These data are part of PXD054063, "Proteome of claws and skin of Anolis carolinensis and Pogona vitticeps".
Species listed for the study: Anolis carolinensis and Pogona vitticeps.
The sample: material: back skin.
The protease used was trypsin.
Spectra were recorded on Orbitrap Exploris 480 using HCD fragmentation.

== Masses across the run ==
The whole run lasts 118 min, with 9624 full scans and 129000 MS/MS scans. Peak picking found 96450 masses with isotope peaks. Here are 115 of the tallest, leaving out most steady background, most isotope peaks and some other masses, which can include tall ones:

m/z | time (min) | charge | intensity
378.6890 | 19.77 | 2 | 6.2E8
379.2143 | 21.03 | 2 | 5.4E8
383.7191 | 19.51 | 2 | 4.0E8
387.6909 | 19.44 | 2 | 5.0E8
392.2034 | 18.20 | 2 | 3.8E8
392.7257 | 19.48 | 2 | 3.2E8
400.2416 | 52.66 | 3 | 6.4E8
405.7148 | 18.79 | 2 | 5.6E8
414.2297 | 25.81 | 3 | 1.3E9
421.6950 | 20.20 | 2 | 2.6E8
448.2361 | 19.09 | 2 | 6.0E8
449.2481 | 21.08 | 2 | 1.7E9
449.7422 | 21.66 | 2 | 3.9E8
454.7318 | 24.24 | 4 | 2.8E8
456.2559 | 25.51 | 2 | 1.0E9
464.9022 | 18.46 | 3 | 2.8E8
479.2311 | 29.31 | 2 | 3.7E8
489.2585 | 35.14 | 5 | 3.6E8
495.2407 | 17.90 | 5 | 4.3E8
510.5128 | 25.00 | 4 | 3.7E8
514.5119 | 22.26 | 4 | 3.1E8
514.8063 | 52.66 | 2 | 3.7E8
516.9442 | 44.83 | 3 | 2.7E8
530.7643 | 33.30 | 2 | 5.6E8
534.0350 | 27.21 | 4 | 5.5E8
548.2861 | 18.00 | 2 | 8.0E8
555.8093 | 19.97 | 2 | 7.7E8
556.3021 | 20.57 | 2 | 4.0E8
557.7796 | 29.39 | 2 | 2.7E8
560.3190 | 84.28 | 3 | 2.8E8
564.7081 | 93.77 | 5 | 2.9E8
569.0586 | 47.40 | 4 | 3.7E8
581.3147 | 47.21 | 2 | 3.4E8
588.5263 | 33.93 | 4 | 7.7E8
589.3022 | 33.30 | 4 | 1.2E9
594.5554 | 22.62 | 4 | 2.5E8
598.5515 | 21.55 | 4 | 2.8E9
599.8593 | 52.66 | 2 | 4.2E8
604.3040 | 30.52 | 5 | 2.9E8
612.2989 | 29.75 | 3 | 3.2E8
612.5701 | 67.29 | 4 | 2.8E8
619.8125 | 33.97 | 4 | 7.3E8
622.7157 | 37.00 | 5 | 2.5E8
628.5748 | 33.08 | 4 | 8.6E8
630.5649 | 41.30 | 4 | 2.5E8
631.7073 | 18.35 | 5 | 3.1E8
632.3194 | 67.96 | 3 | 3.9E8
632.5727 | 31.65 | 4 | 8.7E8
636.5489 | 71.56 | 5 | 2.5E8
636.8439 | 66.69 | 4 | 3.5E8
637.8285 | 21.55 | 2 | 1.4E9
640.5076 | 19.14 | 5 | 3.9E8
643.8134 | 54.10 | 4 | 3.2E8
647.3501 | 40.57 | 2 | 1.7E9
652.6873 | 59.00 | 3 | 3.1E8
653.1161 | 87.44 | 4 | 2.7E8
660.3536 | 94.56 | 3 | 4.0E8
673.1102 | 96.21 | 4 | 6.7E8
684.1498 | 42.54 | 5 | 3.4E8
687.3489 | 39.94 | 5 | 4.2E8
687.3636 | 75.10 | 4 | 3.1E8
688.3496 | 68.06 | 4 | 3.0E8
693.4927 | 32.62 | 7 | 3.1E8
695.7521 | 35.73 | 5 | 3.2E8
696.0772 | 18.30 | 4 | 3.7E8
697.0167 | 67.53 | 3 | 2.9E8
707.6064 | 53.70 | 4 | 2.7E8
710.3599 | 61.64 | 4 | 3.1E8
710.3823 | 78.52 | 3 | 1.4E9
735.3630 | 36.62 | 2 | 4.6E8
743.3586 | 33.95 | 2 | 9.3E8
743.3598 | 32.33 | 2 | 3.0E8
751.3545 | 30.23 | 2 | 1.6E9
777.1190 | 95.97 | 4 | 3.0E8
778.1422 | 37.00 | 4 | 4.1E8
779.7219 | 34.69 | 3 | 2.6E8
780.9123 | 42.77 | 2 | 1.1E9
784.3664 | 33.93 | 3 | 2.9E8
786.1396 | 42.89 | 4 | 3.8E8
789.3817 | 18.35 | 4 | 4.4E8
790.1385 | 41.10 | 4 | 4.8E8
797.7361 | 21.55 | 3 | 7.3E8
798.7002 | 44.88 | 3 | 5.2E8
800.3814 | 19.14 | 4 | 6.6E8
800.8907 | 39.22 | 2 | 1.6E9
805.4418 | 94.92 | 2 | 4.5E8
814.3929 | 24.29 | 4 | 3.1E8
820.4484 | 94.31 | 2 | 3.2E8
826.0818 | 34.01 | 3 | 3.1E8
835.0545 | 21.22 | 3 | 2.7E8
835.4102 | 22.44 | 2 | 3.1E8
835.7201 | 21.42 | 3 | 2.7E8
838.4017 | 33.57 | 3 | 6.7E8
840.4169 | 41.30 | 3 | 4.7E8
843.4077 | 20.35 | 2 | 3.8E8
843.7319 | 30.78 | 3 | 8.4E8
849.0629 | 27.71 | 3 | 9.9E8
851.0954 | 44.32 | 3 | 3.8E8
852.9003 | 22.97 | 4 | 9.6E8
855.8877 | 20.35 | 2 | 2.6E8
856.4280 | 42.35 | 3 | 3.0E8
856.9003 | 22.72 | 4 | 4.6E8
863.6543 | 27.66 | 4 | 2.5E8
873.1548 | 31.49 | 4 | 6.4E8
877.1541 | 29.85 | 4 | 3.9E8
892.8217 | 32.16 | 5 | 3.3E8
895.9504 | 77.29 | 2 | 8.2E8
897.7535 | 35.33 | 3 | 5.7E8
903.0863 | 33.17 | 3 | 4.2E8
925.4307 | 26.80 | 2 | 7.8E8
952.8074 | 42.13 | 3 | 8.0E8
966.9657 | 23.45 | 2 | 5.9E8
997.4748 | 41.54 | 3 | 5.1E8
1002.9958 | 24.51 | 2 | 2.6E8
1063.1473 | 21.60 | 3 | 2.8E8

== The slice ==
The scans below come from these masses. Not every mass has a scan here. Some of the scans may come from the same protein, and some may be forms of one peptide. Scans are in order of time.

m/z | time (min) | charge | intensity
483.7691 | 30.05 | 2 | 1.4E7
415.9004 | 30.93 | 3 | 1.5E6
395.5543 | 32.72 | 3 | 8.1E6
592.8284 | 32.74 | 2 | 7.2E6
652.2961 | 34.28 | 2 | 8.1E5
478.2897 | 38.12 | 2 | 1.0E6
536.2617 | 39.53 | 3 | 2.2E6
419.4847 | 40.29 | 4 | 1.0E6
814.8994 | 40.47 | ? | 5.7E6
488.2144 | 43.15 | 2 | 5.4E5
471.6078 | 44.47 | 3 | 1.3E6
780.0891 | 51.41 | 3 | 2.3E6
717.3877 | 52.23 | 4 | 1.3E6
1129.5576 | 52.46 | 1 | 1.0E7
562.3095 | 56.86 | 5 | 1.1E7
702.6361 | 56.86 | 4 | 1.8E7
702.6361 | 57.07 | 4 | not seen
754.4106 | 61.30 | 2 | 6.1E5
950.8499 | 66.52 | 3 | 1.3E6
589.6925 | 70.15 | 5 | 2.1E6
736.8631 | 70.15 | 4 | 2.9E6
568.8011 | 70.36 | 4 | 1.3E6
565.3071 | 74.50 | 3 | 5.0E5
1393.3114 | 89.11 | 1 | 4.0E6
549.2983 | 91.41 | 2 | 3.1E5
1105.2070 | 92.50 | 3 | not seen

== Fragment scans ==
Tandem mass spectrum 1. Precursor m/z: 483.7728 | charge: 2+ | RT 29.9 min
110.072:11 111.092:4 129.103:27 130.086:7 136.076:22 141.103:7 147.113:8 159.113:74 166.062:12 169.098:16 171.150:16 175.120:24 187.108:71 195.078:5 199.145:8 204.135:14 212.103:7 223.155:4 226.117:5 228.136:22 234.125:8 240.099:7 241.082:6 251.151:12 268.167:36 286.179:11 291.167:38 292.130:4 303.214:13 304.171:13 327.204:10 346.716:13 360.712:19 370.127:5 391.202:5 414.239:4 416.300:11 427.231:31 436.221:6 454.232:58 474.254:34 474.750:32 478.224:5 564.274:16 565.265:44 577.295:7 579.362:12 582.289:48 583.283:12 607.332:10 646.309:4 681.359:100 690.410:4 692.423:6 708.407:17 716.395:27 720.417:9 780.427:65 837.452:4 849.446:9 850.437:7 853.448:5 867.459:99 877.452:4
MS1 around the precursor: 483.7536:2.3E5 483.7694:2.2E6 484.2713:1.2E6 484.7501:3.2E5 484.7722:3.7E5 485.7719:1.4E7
Peaks accounted for:
y(1)-H2O	129.103
y(1)-NH3	130.086
imm Y	136.076
y(1)	147.113
a(2)	159.113
b(2)-H2O	169.098
int VV-CO	171.150
b(2)	187.108
int VV	199.145
y(2)	204.135
int VQ	228.136
b(3)-H2O	268.167
b(3)	286.179
y(3)	291.167
int QY	292.130
int VVQ	327.204
int SVVQ	414.239
y(4)-H2O	436.221
y(4)	454.232
y(5)-H2O	564.274
y(5)-NH3	565.265
y(5)	582.289
y(6)	681.359
y(7)	780.427
y(8)-H2O	849.446
y(8)-NH3	850.437
y(8)	867.459
Candidate sequences: {"VSVVQYSGK": "strong"}

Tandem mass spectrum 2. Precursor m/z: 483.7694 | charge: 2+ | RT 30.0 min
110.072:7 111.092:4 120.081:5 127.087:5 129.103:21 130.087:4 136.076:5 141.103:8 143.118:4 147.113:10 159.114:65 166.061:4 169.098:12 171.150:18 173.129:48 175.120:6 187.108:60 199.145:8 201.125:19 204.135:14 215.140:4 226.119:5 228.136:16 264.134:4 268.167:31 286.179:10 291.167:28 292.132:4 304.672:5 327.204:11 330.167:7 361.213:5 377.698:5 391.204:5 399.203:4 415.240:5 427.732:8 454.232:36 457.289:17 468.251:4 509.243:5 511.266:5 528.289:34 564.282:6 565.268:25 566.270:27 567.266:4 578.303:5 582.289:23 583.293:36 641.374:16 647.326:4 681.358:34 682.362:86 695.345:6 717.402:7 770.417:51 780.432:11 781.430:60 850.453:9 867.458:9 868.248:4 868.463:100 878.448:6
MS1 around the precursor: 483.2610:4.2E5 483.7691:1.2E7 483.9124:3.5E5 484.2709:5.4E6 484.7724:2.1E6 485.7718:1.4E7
The same precursor as scan 1 and at about the same time. Shared peaks include that scan's y(1), y(2), y(3), y(4), y(5), y(6), y(7) and y(8).
Peaks accounted for:
y(1)-H2O	129.103
y(1)-NH3	130.087
imm Y	136.076
y(1)	147.113
a(2)	159.114
b(2)-H2O	169.098
b(2)	187.108
y(2)	204.135
b(3)-H2O	268.167
b(3)	286.179
y(3)	291.167
int VVQ	327.204
y(4)	454.232
y(5)-H2O	564.282
y(5)-NH3	565.268
y(5)	582.289
y(6)	681.358
y(7)	780.432
y(8)	867.458
Candidate sequences: {"VSVVQYSGK": "very strong"}

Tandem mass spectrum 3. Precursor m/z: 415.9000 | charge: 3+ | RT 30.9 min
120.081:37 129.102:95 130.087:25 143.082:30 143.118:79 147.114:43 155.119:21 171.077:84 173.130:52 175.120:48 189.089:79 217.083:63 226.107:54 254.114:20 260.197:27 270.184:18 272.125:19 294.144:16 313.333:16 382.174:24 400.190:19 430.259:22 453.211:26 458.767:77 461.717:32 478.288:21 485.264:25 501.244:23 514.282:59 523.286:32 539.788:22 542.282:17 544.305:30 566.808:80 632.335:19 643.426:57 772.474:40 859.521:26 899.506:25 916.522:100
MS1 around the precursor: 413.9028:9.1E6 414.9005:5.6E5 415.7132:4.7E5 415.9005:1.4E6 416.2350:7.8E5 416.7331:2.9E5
Peaks accounted for:
y(1)-H2O	129.102
y(1)-NH3	130.087
y(1)	147.114
a(2)	173.130
y(2)	260.197
y(7)²⁺	430.259
y(8)²⁺	458.767
y(9)-H2O²⁺	514.282
y(9)²⁺	523.286
y(10)²⁺	566.808
y(5)	643.426
y(6)	772.474
y(7)	859.521
y(8)-NH3	899.506
y(8)	916.522
Candidate sequences: {"LSEGSENLRLK": "very strong"}

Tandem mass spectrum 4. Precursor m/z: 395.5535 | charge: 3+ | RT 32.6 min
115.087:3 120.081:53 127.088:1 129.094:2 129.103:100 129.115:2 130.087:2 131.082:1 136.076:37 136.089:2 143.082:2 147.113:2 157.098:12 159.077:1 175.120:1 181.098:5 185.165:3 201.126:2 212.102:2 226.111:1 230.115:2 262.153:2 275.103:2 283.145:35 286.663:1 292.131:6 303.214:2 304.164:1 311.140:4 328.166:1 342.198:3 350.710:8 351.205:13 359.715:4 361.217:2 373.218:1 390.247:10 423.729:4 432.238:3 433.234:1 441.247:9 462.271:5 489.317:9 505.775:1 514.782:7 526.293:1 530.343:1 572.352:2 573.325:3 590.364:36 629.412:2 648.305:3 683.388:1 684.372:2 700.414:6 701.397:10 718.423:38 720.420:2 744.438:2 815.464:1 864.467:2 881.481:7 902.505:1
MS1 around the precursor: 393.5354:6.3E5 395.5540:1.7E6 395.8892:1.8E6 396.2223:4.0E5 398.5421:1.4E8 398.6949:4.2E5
Peaks accounted for:
imm F	120.081
a(2)	129.103
imm R	129.115
y(1)-NH3	130.087
imm Y	136.076
y(1)	147.113
b(2)	157.098
int TV	201.126
int QT-H2O	212.102
int QT	230.115
int FY-CO	283.145
int YQ	292.131
y(2)	303.214
b(3)	304.164
int FY	311.140
y(6)-H2O²⁺	350.710
y(6)-NH3²⁺	351.205
y(6)²⁺	359.715
y(3)-NH3	373.218
y(3)	390.247
y(7)-H2O²⁺	432.238
y(7)²⁺	441.247
y(4)	489.317
y(8)-H2O²⁺	505.775
y(8)²⁺	514.782
y(5)-H2O	572.352
y(5)	590.364
y(6)-H2O	700.414
y(6)-NH3	701.397
y(6)	718.423
y(7)-NH3	864.467
y(7)	881.481
Candidate sequences: {"GVFYQTVSRK": "very strong"}

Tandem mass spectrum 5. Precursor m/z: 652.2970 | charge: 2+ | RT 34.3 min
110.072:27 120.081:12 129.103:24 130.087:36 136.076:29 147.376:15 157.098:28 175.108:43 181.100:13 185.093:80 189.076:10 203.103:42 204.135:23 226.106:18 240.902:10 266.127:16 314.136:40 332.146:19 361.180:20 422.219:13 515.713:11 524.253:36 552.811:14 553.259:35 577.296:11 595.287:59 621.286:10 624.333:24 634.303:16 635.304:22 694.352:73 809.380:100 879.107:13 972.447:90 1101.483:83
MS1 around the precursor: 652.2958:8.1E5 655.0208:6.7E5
Peaks accounted for:
imm Y	136.076
a(2)	175.108
b(2)-H2O	185.093
b(2)	203.103
b(3)-H2O	314.136
b(3)	332.146
y(3)	361.180
y(4)	524.253
y(5)	595.287
y(6)	694.352
y(7)	809.380
y(8)	972.447
y(9)	1101.483
Candidate sequences: {"TTEYDVAYGER": "very strong"}

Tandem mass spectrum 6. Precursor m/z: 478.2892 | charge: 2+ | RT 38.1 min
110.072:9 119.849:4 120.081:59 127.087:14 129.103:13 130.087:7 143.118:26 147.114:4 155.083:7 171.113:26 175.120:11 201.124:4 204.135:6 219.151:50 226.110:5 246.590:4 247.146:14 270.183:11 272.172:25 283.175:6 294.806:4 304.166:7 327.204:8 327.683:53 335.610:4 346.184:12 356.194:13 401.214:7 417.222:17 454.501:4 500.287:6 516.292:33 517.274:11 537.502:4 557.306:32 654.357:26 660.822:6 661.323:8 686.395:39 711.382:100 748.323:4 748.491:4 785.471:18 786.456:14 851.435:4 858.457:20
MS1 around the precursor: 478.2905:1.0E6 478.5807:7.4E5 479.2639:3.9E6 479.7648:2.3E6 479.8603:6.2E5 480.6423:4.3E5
Peaks accounted for:
a(2)	143.118
b(2)	171.113
y(1)	175.120
b(3)	270.183
b(4)	327.204
y(4)	346.184
y(5)	417.222
y(6)	516.292
y(8)	686.395
y(9)	785.471
Candidate sequences: {"AVVGIVAGGGR": "very strong"}

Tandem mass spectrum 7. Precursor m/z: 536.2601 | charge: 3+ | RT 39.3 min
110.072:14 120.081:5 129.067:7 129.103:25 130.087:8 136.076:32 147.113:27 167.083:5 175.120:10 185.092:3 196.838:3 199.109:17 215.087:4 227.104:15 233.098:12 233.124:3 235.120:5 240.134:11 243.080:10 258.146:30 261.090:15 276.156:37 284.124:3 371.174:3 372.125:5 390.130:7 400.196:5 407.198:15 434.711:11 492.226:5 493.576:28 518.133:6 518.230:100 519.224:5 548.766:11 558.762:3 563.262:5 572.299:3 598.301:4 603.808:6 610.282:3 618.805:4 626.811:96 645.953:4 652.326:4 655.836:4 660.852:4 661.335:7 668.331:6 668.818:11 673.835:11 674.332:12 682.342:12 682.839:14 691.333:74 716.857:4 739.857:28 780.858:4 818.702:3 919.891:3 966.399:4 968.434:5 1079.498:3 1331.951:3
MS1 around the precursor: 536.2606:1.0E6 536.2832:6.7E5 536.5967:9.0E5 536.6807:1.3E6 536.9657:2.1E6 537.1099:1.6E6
Peaks accounted for:
b(2)	129.067
imm Y	136.076
y(1)	175.120
int PEG	284.124
y(6)²⁺	434.711
y(7)²⁺	492.226
y(12)³⁺	493.576
y(8)²⁺	548.766
y(9)²⁺	598.301
y(10)²⁺	626.811
y(11)²⁺	691.333
y(12)²⁺	739.857
y(8)-NH3	1079.498
Candidate sequences: {"GAPEGVIDRC(cam)N(deam)YVR": "strong"}

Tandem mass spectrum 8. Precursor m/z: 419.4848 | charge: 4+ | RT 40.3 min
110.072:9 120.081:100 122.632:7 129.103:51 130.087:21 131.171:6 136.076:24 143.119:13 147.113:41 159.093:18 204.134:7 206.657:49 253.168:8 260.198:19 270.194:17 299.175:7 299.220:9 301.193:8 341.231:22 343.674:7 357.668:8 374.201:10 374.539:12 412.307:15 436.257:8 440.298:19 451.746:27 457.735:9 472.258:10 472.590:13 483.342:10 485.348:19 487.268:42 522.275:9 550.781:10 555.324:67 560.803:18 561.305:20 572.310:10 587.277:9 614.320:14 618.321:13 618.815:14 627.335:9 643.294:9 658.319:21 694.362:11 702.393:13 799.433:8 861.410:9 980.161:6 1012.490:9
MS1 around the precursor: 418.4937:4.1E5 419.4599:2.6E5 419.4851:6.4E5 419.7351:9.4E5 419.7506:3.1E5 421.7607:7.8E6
Peaks accounted for:
imm H	110.072
imm F	120.081
y(1)-H2O	129.103
y(1)-NH3	130.087
imm Y	136.076
y(1)	147.113
b(2)-NH3	253.168
y(2)	260.198
b(2)	270.194
b(3)	341.231
y(9)³⁺	374.201
y(9)³⁺ iso1	374.539
a(4)	412.307
b(4)	440.298
b(8)²⁺	451.746
y(8)²⁺	487.268
b(5)	555.324
y(9)²⁺	560.803
y(9)²⁺ iso1	561.305
y(10)²⁺	618.321
y(12)-H2O²⁺	694.362
b(6)	702.393
Candidate sequences: {"LRAVDFAERHGYIK": "very strong"}

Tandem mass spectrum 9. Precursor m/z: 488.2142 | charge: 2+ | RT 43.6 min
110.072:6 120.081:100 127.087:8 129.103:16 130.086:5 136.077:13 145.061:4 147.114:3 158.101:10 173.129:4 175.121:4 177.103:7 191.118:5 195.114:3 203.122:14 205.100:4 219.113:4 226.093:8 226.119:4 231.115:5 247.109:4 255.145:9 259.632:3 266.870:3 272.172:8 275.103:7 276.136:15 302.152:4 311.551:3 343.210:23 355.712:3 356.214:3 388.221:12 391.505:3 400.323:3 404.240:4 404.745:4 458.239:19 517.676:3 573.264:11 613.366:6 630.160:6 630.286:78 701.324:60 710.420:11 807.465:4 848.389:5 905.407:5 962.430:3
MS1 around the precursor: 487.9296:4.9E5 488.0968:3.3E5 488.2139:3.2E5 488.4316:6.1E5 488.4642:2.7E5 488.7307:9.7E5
Peaks accounted for: no ion series assigned
Candidate sequences: not identified

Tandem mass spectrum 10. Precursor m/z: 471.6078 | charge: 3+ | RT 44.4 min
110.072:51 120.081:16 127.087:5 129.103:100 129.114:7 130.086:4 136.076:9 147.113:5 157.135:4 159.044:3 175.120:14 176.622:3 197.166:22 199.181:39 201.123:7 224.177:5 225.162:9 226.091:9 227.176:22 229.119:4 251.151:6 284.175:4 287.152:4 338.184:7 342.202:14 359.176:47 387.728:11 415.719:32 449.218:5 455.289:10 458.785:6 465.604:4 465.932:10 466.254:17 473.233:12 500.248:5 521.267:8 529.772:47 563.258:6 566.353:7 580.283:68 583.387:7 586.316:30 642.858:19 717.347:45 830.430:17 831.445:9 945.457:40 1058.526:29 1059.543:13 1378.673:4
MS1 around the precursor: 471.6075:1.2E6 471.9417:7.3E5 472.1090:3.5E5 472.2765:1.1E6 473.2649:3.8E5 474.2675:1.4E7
Peaks accounted for:
imm H	110.072
imm R	129.114
imm Y	136.076
y(1)	175.120
int LI-CO	199.181
int LD-CO	201.123
b(2)-H2O	224.177
b(2)-NH3	225.162
int LI	227.176
int LD	229.119
int LH	251.151
y(2)	338.184
int ILD	342.202
y(5)²⁺	359.176
y(6)²⁺	415.719
y(3)-NH3	449.218
int LILD	455.289
precursor-H2O³⁺	465.604
precursor-NH3³⁺	465.932
y(7)²⁺	473.233
y(8)-NH3²⁺	521.267
y(8)²⁺	529.772
y(4)-NH3	563.258
b(5)-NH3	566.353
y(4)	580.283
b(5)	583.387
y(9)²⁺	586.316
y(10)²⁺	642.858
y(5)	717.347
y(6)	830.430
y(7)	945.457
Candidate sequences: {"KLILDLHNQYR": "very strong"}

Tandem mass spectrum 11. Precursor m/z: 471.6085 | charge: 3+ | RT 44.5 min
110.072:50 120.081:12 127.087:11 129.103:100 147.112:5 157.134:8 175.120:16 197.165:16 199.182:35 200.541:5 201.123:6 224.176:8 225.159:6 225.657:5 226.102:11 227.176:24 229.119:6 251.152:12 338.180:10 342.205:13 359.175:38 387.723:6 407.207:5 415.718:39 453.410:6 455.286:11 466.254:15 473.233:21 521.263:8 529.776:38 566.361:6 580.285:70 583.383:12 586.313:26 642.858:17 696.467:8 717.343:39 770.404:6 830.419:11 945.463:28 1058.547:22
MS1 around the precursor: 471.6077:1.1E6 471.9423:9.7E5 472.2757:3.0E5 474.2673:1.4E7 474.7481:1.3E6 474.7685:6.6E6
Same precursor as scan 10 and at about the same time. Shared peaks include scan 10's y(5)²⁺, y(6), y(6)²⁺, y(7), y(7)²⁺, y(8)²⁺, y(9)²⁺ and y(10)²⁺.
Peaks accounted for:
imm H	110.072
y(1)	175.120
int LI-CO	199.182
int LD-CO	201.123
b(2)-H2O	224.176
b(2)-NH3	225.159
int LI	227.176
int LD	229.119
int LH	251.152
y(2)	338.180
int ILD	342.205
y(5)²⁺	359.175
y(6)-NH3²⁺	407.207
y(6)²⁺	415.718
int LILD	455.286
y(7)²⁺	473.233
y(8)-NH3²⁺	521.263
y(8)²⁺	529.776
b(5)-NH3	566.361
y(4)	580.285
b(5)	583.383
y(9)²⁺	586.313
y(10)²⁺	642.858
b(6)	696.467
y(5)	717.343
y(6)	830.419
y(7)	945.463
y(8)	1058.547
Candidate sequences: {"KLILDLHNQYR": "very strong"}

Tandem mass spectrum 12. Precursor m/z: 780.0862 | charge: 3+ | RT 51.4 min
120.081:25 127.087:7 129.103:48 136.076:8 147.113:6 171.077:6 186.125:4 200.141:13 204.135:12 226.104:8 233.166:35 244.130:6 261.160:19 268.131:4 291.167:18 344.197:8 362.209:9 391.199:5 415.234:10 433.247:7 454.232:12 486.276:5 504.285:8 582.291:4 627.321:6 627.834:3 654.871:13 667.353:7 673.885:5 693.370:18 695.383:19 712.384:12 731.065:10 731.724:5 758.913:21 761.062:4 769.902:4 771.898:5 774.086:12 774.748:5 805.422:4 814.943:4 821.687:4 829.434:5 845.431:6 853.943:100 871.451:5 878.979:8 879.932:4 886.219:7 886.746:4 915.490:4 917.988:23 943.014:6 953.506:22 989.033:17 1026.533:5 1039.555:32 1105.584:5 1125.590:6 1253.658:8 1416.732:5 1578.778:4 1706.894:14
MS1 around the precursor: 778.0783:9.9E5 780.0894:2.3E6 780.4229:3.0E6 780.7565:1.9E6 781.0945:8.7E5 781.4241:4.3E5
Compared with scan 1, the neutral mass is about 1371.71 Da heavier. The peaks in common include that scan's y(1), y(2), y(3), y(4) and y(5).
Peaks accounted for:
imm F	120.081
y(1)-H2O	129.103
imm Y	136.076
y(1)	147.113
y(2)-H2O	186.125
int AK	200.141
y(2)	204.135
a(2)	233.166
int TAA	244.130
b(2)	261.160
y(3)	291.167
b(3)-H2O	344.197
b(3)	362.209
int VQY	391.199
b(4)-H2O	415.234
b(4)	433.247
y(4)	454.232
b(5)-H2O	486.276
b(5)	504.285
y(5)	582.291
y(12)²⁺	654.871
y(20)³⁺	693.370
y(13)²⁺	712.384
y(21)³⁺	731.065
y(14)²⁺	769.902
precursor-H2O³⁺	774.086
y(15)²⁺	805.422
y(16)-NH3²⁺	845.431
y(16)²⁺	853.943
b(17)²⁺	878.979
b(9)	915.490
y(17)²⁺	917.988
b(18)²⁺	943.014
y(18)²⁺	953.506
y(19)²⁺	989.033
y(20)²⁺	1039.555
y(16)	1706.894
Candidate sequences: {"FLTAAKPADDSVRVSVVQYSGK": "very strong"}

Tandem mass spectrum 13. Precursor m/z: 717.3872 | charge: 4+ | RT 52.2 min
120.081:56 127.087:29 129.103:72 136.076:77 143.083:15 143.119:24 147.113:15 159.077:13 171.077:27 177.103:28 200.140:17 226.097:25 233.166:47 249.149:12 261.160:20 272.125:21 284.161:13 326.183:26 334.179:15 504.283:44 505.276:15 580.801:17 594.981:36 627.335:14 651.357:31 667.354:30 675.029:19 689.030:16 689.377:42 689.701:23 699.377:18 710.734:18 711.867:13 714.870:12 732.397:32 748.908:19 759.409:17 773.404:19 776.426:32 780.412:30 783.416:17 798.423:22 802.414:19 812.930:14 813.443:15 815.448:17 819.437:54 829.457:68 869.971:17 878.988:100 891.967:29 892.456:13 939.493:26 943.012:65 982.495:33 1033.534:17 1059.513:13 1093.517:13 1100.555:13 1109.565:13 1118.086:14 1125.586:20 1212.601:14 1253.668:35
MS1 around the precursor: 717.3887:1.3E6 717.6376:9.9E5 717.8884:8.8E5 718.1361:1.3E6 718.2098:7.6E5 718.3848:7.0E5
Peaks accounted for:
imm F	120.081
y(1)-H2O	129.103
imm Y	136.076
int AA	143.083
y(1)	147.113
int AK	200.140
a(2)	233.166
b(2)	261.160
b(5)	504.283
y(17)³⁺	651.357
y(6)	732.397
y(7)-NH3	802.414
y(7)	819.437
b(16)²⁺	829.457
b(17)-H2O²⁺	869.971
b(17)²⁺	878.988
b(18)²⁺	943.012
y(8)	982.495
y(9)-NH3	1093.517
y(20)-NH3²⁺	1109.565
y(20)²⁺	1118.086
Candidate sequences: {"FLTAAKPADDSVRVSVVQYSGK(carb)TQQK": "weak"}

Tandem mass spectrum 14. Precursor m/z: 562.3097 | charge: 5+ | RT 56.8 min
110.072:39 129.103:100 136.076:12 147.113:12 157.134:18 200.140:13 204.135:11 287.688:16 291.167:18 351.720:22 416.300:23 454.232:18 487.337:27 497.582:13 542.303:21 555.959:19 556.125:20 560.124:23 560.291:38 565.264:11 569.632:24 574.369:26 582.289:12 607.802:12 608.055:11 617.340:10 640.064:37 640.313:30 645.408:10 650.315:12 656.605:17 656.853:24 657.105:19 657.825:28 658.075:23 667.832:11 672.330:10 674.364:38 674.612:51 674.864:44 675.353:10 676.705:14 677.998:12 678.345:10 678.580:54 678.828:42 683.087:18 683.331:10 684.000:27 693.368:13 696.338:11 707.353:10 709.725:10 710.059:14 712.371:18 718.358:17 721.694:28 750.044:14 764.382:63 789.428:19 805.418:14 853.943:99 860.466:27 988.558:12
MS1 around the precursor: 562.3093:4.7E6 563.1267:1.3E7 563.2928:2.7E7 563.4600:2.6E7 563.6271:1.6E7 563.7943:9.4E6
Against scan 12, this peptide measures about 469.28 Da heavier. Shared peaks include scan 12's y(1), y(2), y(3), y(4), y(5), y(15)²⁺, y(16)²⁺ and y(20)³⁺.
Peaks accounted for:
y(1)-H2O	129.103
imm Y	136.076
y(1)	147.113
a(2)	157.134
y(2)	204.135
y(3)	291.167
y(4)	454.232
y(5)-NH3	565.264
y(16)³⁺	569.632
y(5)	582.289
b(5)	617.340
b(19)³⁺	676.705
y(20)³⁺	693.368
b(20)³⁺	709.725
b(20)³⁺ iso1	710.059
y(15)²⁺	805.418
y(16)²⁺	853.943
Candidate sequences: {"LAERFLTAAKPADDSVRVSVVQYSGK": "strong"}

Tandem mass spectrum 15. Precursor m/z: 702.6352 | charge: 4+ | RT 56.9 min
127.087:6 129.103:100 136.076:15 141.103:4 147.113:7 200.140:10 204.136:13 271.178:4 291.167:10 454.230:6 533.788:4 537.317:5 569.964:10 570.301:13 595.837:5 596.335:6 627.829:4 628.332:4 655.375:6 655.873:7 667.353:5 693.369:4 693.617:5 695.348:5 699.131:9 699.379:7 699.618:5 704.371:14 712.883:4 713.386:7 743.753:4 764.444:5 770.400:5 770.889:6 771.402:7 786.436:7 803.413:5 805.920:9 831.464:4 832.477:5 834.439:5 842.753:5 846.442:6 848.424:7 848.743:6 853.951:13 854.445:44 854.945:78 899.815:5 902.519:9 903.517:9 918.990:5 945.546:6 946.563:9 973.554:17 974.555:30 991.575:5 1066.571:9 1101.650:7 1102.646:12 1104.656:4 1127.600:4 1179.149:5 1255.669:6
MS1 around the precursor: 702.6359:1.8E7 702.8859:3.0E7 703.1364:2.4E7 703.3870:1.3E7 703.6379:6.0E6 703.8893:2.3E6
The same neutral mass as scan 14, in a different charge state and at about the same time. Shared peaks include scan 14's y(1), y(2), y(3), y(4), y(16)²⁺ and y(20)³⁺.
Peaks accounted for:
y(1)-H2O	129.103
imm Y	136.076
y(1)	147.113
y(2)	204.136
y(3)	291.167
y(4)	454.230
y(20)³⁺	693.369
b(7)	831.464
b(16)-H2O²⁺	834.439
y(16)²⁺	853.951
b(8)	902.519
b(8) iso1	903.517
b(9)	973.554
b(10)	1101.650
Candidate sequences: {"LAERFLTAAKPADDSVRVSVVQYSGK": "strong"}

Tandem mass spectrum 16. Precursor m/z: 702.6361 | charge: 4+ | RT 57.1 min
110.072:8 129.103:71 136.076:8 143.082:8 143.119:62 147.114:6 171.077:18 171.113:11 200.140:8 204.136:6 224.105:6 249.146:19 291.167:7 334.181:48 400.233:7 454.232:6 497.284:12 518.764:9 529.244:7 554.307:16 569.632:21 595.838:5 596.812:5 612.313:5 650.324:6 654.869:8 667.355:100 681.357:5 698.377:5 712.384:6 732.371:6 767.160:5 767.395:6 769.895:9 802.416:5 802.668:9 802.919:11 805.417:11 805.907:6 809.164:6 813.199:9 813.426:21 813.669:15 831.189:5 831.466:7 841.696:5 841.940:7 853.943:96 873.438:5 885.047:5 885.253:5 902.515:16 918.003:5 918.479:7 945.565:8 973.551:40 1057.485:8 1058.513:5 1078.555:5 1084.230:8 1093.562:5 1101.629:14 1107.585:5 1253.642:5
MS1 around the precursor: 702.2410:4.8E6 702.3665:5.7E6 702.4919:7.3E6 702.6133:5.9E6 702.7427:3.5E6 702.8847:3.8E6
The same neutral mass as scan 14, in a different charge state and at about the same time. The peaks in common include that scan's y(1), y(2), y(3), y(4), y(15)²⁺, y(16)²⁺ and y(16)³⁺.
Peaks accounted for:
y(1)-H2O	129.103
imm Y	136.076
y(1)	147.114
y(2)	204.136
y(3)	291.167
b(11)³⁺	400.233
y(4)	454.232
y(16)³⁺	569.632
y(12)²⁺	654.869
y(6)	681.357
precursor-NH3⁴⁺	698.377
y(13)²⁺	712.384
y(14)²⁺	769.895
y(15)²⁺	805.417
b(7)	831.466
y(16)²⁺	853.943
b(8)	902.515
y(17)²⁺	918.003
b(9)	973.551
Candidate sequences: {"LAERFLTAAKPADDSVRVSVVQYSGK": "very strong"}

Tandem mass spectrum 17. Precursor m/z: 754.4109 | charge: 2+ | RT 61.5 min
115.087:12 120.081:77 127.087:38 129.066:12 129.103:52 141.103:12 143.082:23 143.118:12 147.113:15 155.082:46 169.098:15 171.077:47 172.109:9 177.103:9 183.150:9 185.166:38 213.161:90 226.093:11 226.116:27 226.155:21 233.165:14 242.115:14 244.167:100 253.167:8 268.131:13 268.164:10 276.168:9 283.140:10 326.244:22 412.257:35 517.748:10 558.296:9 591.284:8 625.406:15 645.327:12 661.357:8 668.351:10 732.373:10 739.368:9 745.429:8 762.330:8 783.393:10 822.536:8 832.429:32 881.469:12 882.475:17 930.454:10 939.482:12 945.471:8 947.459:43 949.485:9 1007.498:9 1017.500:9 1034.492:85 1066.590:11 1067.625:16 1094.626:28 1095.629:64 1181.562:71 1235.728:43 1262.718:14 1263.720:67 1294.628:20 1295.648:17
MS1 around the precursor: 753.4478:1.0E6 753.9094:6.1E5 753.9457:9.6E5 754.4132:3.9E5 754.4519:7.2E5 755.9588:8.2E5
Peaks accounted for:
imm F	120.081
a(2)	185.166
b(2)	213.161
y(2)	276.168
b(3)	326.244
y(10)²⁺	517.748
y(11)²⁺	591.284
y(8)	832.429
y(9)	947.459
y(10)	1034.492
y(11)	1181.562
Candidate sequences: {"VLIFSDGNSQGITR isolated at M+1": "strong"}

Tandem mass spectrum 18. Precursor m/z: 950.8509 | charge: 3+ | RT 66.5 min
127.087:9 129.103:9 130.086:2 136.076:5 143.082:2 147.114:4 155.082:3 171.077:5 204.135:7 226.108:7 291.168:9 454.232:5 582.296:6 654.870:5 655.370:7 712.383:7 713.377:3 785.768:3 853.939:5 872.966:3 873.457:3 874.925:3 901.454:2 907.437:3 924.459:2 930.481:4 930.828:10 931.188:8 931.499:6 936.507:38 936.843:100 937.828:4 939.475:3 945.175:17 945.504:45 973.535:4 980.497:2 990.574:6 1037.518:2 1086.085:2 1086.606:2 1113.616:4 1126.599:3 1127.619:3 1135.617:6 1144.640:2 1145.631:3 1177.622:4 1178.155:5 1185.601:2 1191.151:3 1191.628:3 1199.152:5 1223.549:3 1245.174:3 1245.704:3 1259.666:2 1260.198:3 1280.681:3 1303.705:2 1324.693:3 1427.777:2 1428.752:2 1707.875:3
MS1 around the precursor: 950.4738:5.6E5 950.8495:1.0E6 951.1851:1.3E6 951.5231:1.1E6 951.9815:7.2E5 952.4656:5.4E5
Peaks accounted for:
y(1)-H2O	129.103
y(1)-NH3	130.086
imm Y	136.076
y(1)	147.114
y(2)	204.135
y(3)	291.168
y(4)	454.232
y(5)	582.296
y(12)²⁺	654.870
y(12)²⁺ iso1	655.370
y(13)²⁺	712.383
y(16)²⁺	853.939
y(17)-H2O²⁺	930.481
precursor-NH3³⁺	945.175
precursor-NH3³⁺ iso1	945.504
b(21)-NH3²⁺	1126.599
b(10)-NH3	1127.619
b(10)	1144.640
b(22)²⁺	1199.152
b(23)²⁺	1280.681
y(24)-H2O²⁺	1324.693
b(13)	1427.777
Candidate sequences: {"LAERFLTAAK(carb)PADDSVRVSVVQYSGK": "weak"}

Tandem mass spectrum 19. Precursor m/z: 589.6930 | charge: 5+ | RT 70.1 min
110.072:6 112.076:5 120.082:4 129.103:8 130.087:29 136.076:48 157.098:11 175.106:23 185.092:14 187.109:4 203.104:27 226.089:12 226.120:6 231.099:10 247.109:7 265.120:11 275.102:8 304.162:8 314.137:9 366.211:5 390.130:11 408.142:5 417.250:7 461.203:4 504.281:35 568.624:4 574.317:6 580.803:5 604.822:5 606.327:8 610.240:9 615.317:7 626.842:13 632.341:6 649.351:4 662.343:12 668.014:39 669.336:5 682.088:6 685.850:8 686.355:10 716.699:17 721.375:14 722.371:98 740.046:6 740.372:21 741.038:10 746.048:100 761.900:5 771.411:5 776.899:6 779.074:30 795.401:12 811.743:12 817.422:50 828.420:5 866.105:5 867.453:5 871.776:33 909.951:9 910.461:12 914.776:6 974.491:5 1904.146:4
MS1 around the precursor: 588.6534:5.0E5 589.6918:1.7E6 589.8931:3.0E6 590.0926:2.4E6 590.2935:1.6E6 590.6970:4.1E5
Peaks accounted for:
imm H	110.072
imm F	120.082
imm Y	136.076
a(2)	175.106
b(2)-H2O	185.092
b(2)	203.104
int TE	231.099
y(2)	304.162
b(3)-H2O	314.137
int EYD-H2O	390.130
int EYD	408.142
y(3)	417.250
y(4)	504.281
b(5)	610.240
y(5)-NH3	615.317
y(5)	632.341
y(16)³⁺	668.014
y(17)³⁺	722.371
y(18)³⁺	746.048
y(12)²⁺	761.900
y(19)³⁺	779.074
y(6)	795.401
y(20)³⁺	817.422
y(21)³⁺	871.776
y(22)³⁺	914.776
Candidate sequences: {"TTEYDVAYGERHLFRVPDYQSLER": "very strong"}

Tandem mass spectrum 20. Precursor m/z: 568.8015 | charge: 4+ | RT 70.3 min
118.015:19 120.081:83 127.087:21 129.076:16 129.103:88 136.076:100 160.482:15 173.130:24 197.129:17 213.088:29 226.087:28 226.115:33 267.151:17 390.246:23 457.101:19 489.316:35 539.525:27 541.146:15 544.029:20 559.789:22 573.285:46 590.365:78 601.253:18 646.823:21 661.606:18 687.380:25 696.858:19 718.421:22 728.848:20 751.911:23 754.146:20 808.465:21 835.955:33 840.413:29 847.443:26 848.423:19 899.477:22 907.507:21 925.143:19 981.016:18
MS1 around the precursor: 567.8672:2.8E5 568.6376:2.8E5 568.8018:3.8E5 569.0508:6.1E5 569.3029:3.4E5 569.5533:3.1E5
Compared with scan 4, the neutral mass is about 1087.54 Da heavier. Shared peaks include scan 4's y(3), y(4), y(5) and y(6).
Peaks accounted for:
imm F	120.081
y(1)-H2O	129.103
imm Y	136.076
b(2)	197.129
y(3)	390.246
y(4)	489.316
y(18)⁴⁺	544.029
b(10)²⁺	573.285
y(5)	590.365
y(6)	718.421
y(15)²⁺	899.477
y(16)²⁺	981.016
Candidate sequences: {"VPDYQSLERGVFYQTVSRK": "strong"}

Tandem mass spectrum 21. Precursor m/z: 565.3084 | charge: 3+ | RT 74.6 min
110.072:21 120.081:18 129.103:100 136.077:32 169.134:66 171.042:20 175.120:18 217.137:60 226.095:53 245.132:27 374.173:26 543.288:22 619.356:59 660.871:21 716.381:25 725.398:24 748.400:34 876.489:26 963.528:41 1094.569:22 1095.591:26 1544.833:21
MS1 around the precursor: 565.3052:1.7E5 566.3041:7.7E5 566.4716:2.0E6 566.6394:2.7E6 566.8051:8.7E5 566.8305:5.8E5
Peaks accounted for:
imm Y	136.077
y(1)	175.120
a(2)	217.137
b(2)	245.132
b(3)	374.173
y(5)	619.356
y(11)²⁺	660.871
y(12)-H2O²⁺	716.381
y(12)²⁺	725.398
y(6)	748.400
y(7)	876.489
y(8)	963.528
y(9)	1094.569
Candidate sequences: {"LMEILMSKEPAYIR": "very strong"}

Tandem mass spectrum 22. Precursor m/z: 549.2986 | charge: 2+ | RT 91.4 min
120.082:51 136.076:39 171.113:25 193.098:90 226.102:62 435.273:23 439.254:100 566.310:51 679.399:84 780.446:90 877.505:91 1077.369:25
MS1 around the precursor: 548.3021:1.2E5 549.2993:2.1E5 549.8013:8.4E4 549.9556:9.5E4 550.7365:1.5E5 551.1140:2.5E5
Peaks accounted for:
imm F	120.082
imm Y	136.076
a(2)	193.098
y(3)	435.273
y(7)²⁺	439.254
y(4)	566.310
y(5)	679.399
y(6)	780.446
y(7)	877.505
Candidate sequences: {"GYPTLMLFR": "very strong"}

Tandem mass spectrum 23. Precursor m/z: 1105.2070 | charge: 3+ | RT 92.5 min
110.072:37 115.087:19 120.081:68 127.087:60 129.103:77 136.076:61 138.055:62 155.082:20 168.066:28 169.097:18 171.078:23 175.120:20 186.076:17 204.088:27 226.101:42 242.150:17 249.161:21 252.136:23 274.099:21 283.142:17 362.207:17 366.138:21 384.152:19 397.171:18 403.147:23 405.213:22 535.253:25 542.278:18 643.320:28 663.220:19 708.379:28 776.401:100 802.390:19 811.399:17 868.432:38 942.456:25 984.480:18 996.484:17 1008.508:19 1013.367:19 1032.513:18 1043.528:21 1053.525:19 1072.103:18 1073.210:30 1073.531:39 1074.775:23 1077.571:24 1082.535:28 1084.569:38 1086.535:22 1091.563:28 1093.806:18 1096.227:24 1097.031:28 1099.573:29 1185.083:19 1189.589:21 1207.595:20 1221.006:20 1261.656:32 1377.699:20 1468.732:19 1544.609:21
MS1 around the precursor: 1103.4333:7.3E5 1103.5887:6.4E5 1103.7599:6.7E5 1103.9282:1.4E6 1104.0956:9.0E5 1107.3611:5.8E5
Peaks accounted for: no ion series assigned
Candidate sequences: no confident match

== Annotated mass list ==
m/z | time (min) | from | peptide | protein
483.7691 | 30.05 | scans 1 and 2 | VSVVQYSGK | Collagen alpha-1(VI) chain (A0A6J0VGY4)
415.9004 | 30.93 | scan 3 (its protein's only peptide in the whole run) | LSEGSENLRLK | Apolipoprotein A-IV (A0A6J0TM95) (rests on one peptide)
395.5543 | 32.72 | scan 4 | GVFYQTVSRK | Collagen alpha-1(VI) chain (A0A6J0VGY4)
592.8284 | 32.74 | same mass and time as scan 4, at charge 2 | GVFYQTVSRK | Collagen alpha-1(VI) chain (A0A6J0VGY4)
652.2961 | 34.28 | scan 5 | TTEYDVAYGER | Collagen alpha-1(VI) chain (A0A6J0VGY4)
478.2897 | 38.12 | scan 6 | AVVGIVAGGGR | RPL8
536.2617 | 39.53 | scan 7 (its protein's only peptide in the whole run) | GAPEGVIDRC(cam)N(deam)YVR | ATP2A1 (rests on one peptide)
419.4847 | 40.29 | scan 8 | LRAVDFAERHGYIK | RPL8
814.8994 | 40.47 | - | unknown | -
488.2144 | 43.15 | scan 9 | unknown | -
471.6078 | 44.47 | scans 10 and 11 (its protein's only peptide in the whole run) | KLILDLHNQYR | PI16 (rests on one peptide)
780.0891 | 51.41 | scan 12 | FLTAAKPADDSVRVSVVQYSGK | Collagen alpha-1(VI) chain (A0A6J0VGY4)
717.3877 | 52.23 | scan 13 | FLTAAKPADDSVRVSVVQYSGK(carb)TQQK (only a guess) | Collagen alpha-1(VI) chain (A0A6J0VGY4), if the peptide is right
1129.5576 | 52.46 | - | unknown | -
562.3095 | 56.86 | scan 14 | LAERFLTAAKPADDSVRVSVVQYSGK | Collagen alpha-1(VI) chain (A0A6J0VGY4)
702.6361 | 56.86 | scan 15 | LAERFLTAAKPADDSVRVSVVQYSGK | Collagen alpha-1(VI) chain (A0A6J0VGY4)
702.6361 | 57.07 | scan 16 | LAERFLTAAKPADDSVRVSVVQYSGK | Collagen alpha-1(VI) chain (A0A6J0VGY4)
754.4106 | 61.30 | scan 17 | VLIFSDGNSQGITR isolated at M+1 | Collagen alpha-1(VI) chain (A0A6J0VGY4)
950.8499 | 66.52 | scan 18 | LAERFLTAAK(carb)PADDSVRVSVVQYSGK (only a guess) | Collagen alpha-1(VI) chain (A0A6J0VGY4), if the peptide is right
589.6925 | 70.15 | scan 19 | TTEYDVAYGERHLFRVPDYQSLER | Collagen alpha-1(VI) chain (A0A6J0VGY4)
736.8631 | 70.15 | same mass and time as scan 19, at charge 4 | TTEYDVAYGERHLFRVPDYQSLER | Collagen alpha-1(VI) chain (A0A6J0VGY4)
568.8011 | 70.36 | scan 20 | VPDYQSLERGVFYQTVSRK | Collagen alpha-1(VI) chain (A0A6J0VGY4)
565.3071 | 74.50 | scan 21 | LMEILMSKEPAYIR | MYO1C
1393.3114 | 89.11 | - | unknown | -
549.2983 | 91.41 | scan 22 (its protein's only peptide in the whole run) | GYPTLMLFR | TXNDC5 (rests on one peptide)
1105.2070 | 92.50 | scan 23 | unknown | -

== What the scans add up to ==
- Scans 1, 2, 4, 5, 12, 14, 15, 16, 17, 19 and 20: 8 peptides of Collagen alpha-1(VI) chain (LOC110091157, A0A6J0VGY4). These scans cover residues 848-873, 928-941 and 980-1013 of its 1017 residues. Scans 13 and 18 may belong here too.
- Scans 6 and 8: 2 peptides of Large ribosomal subunit protein uL2 (RPL8, A0ABM5FY41). These scans cover residues 29-42 and 164-174 of its 257 residues.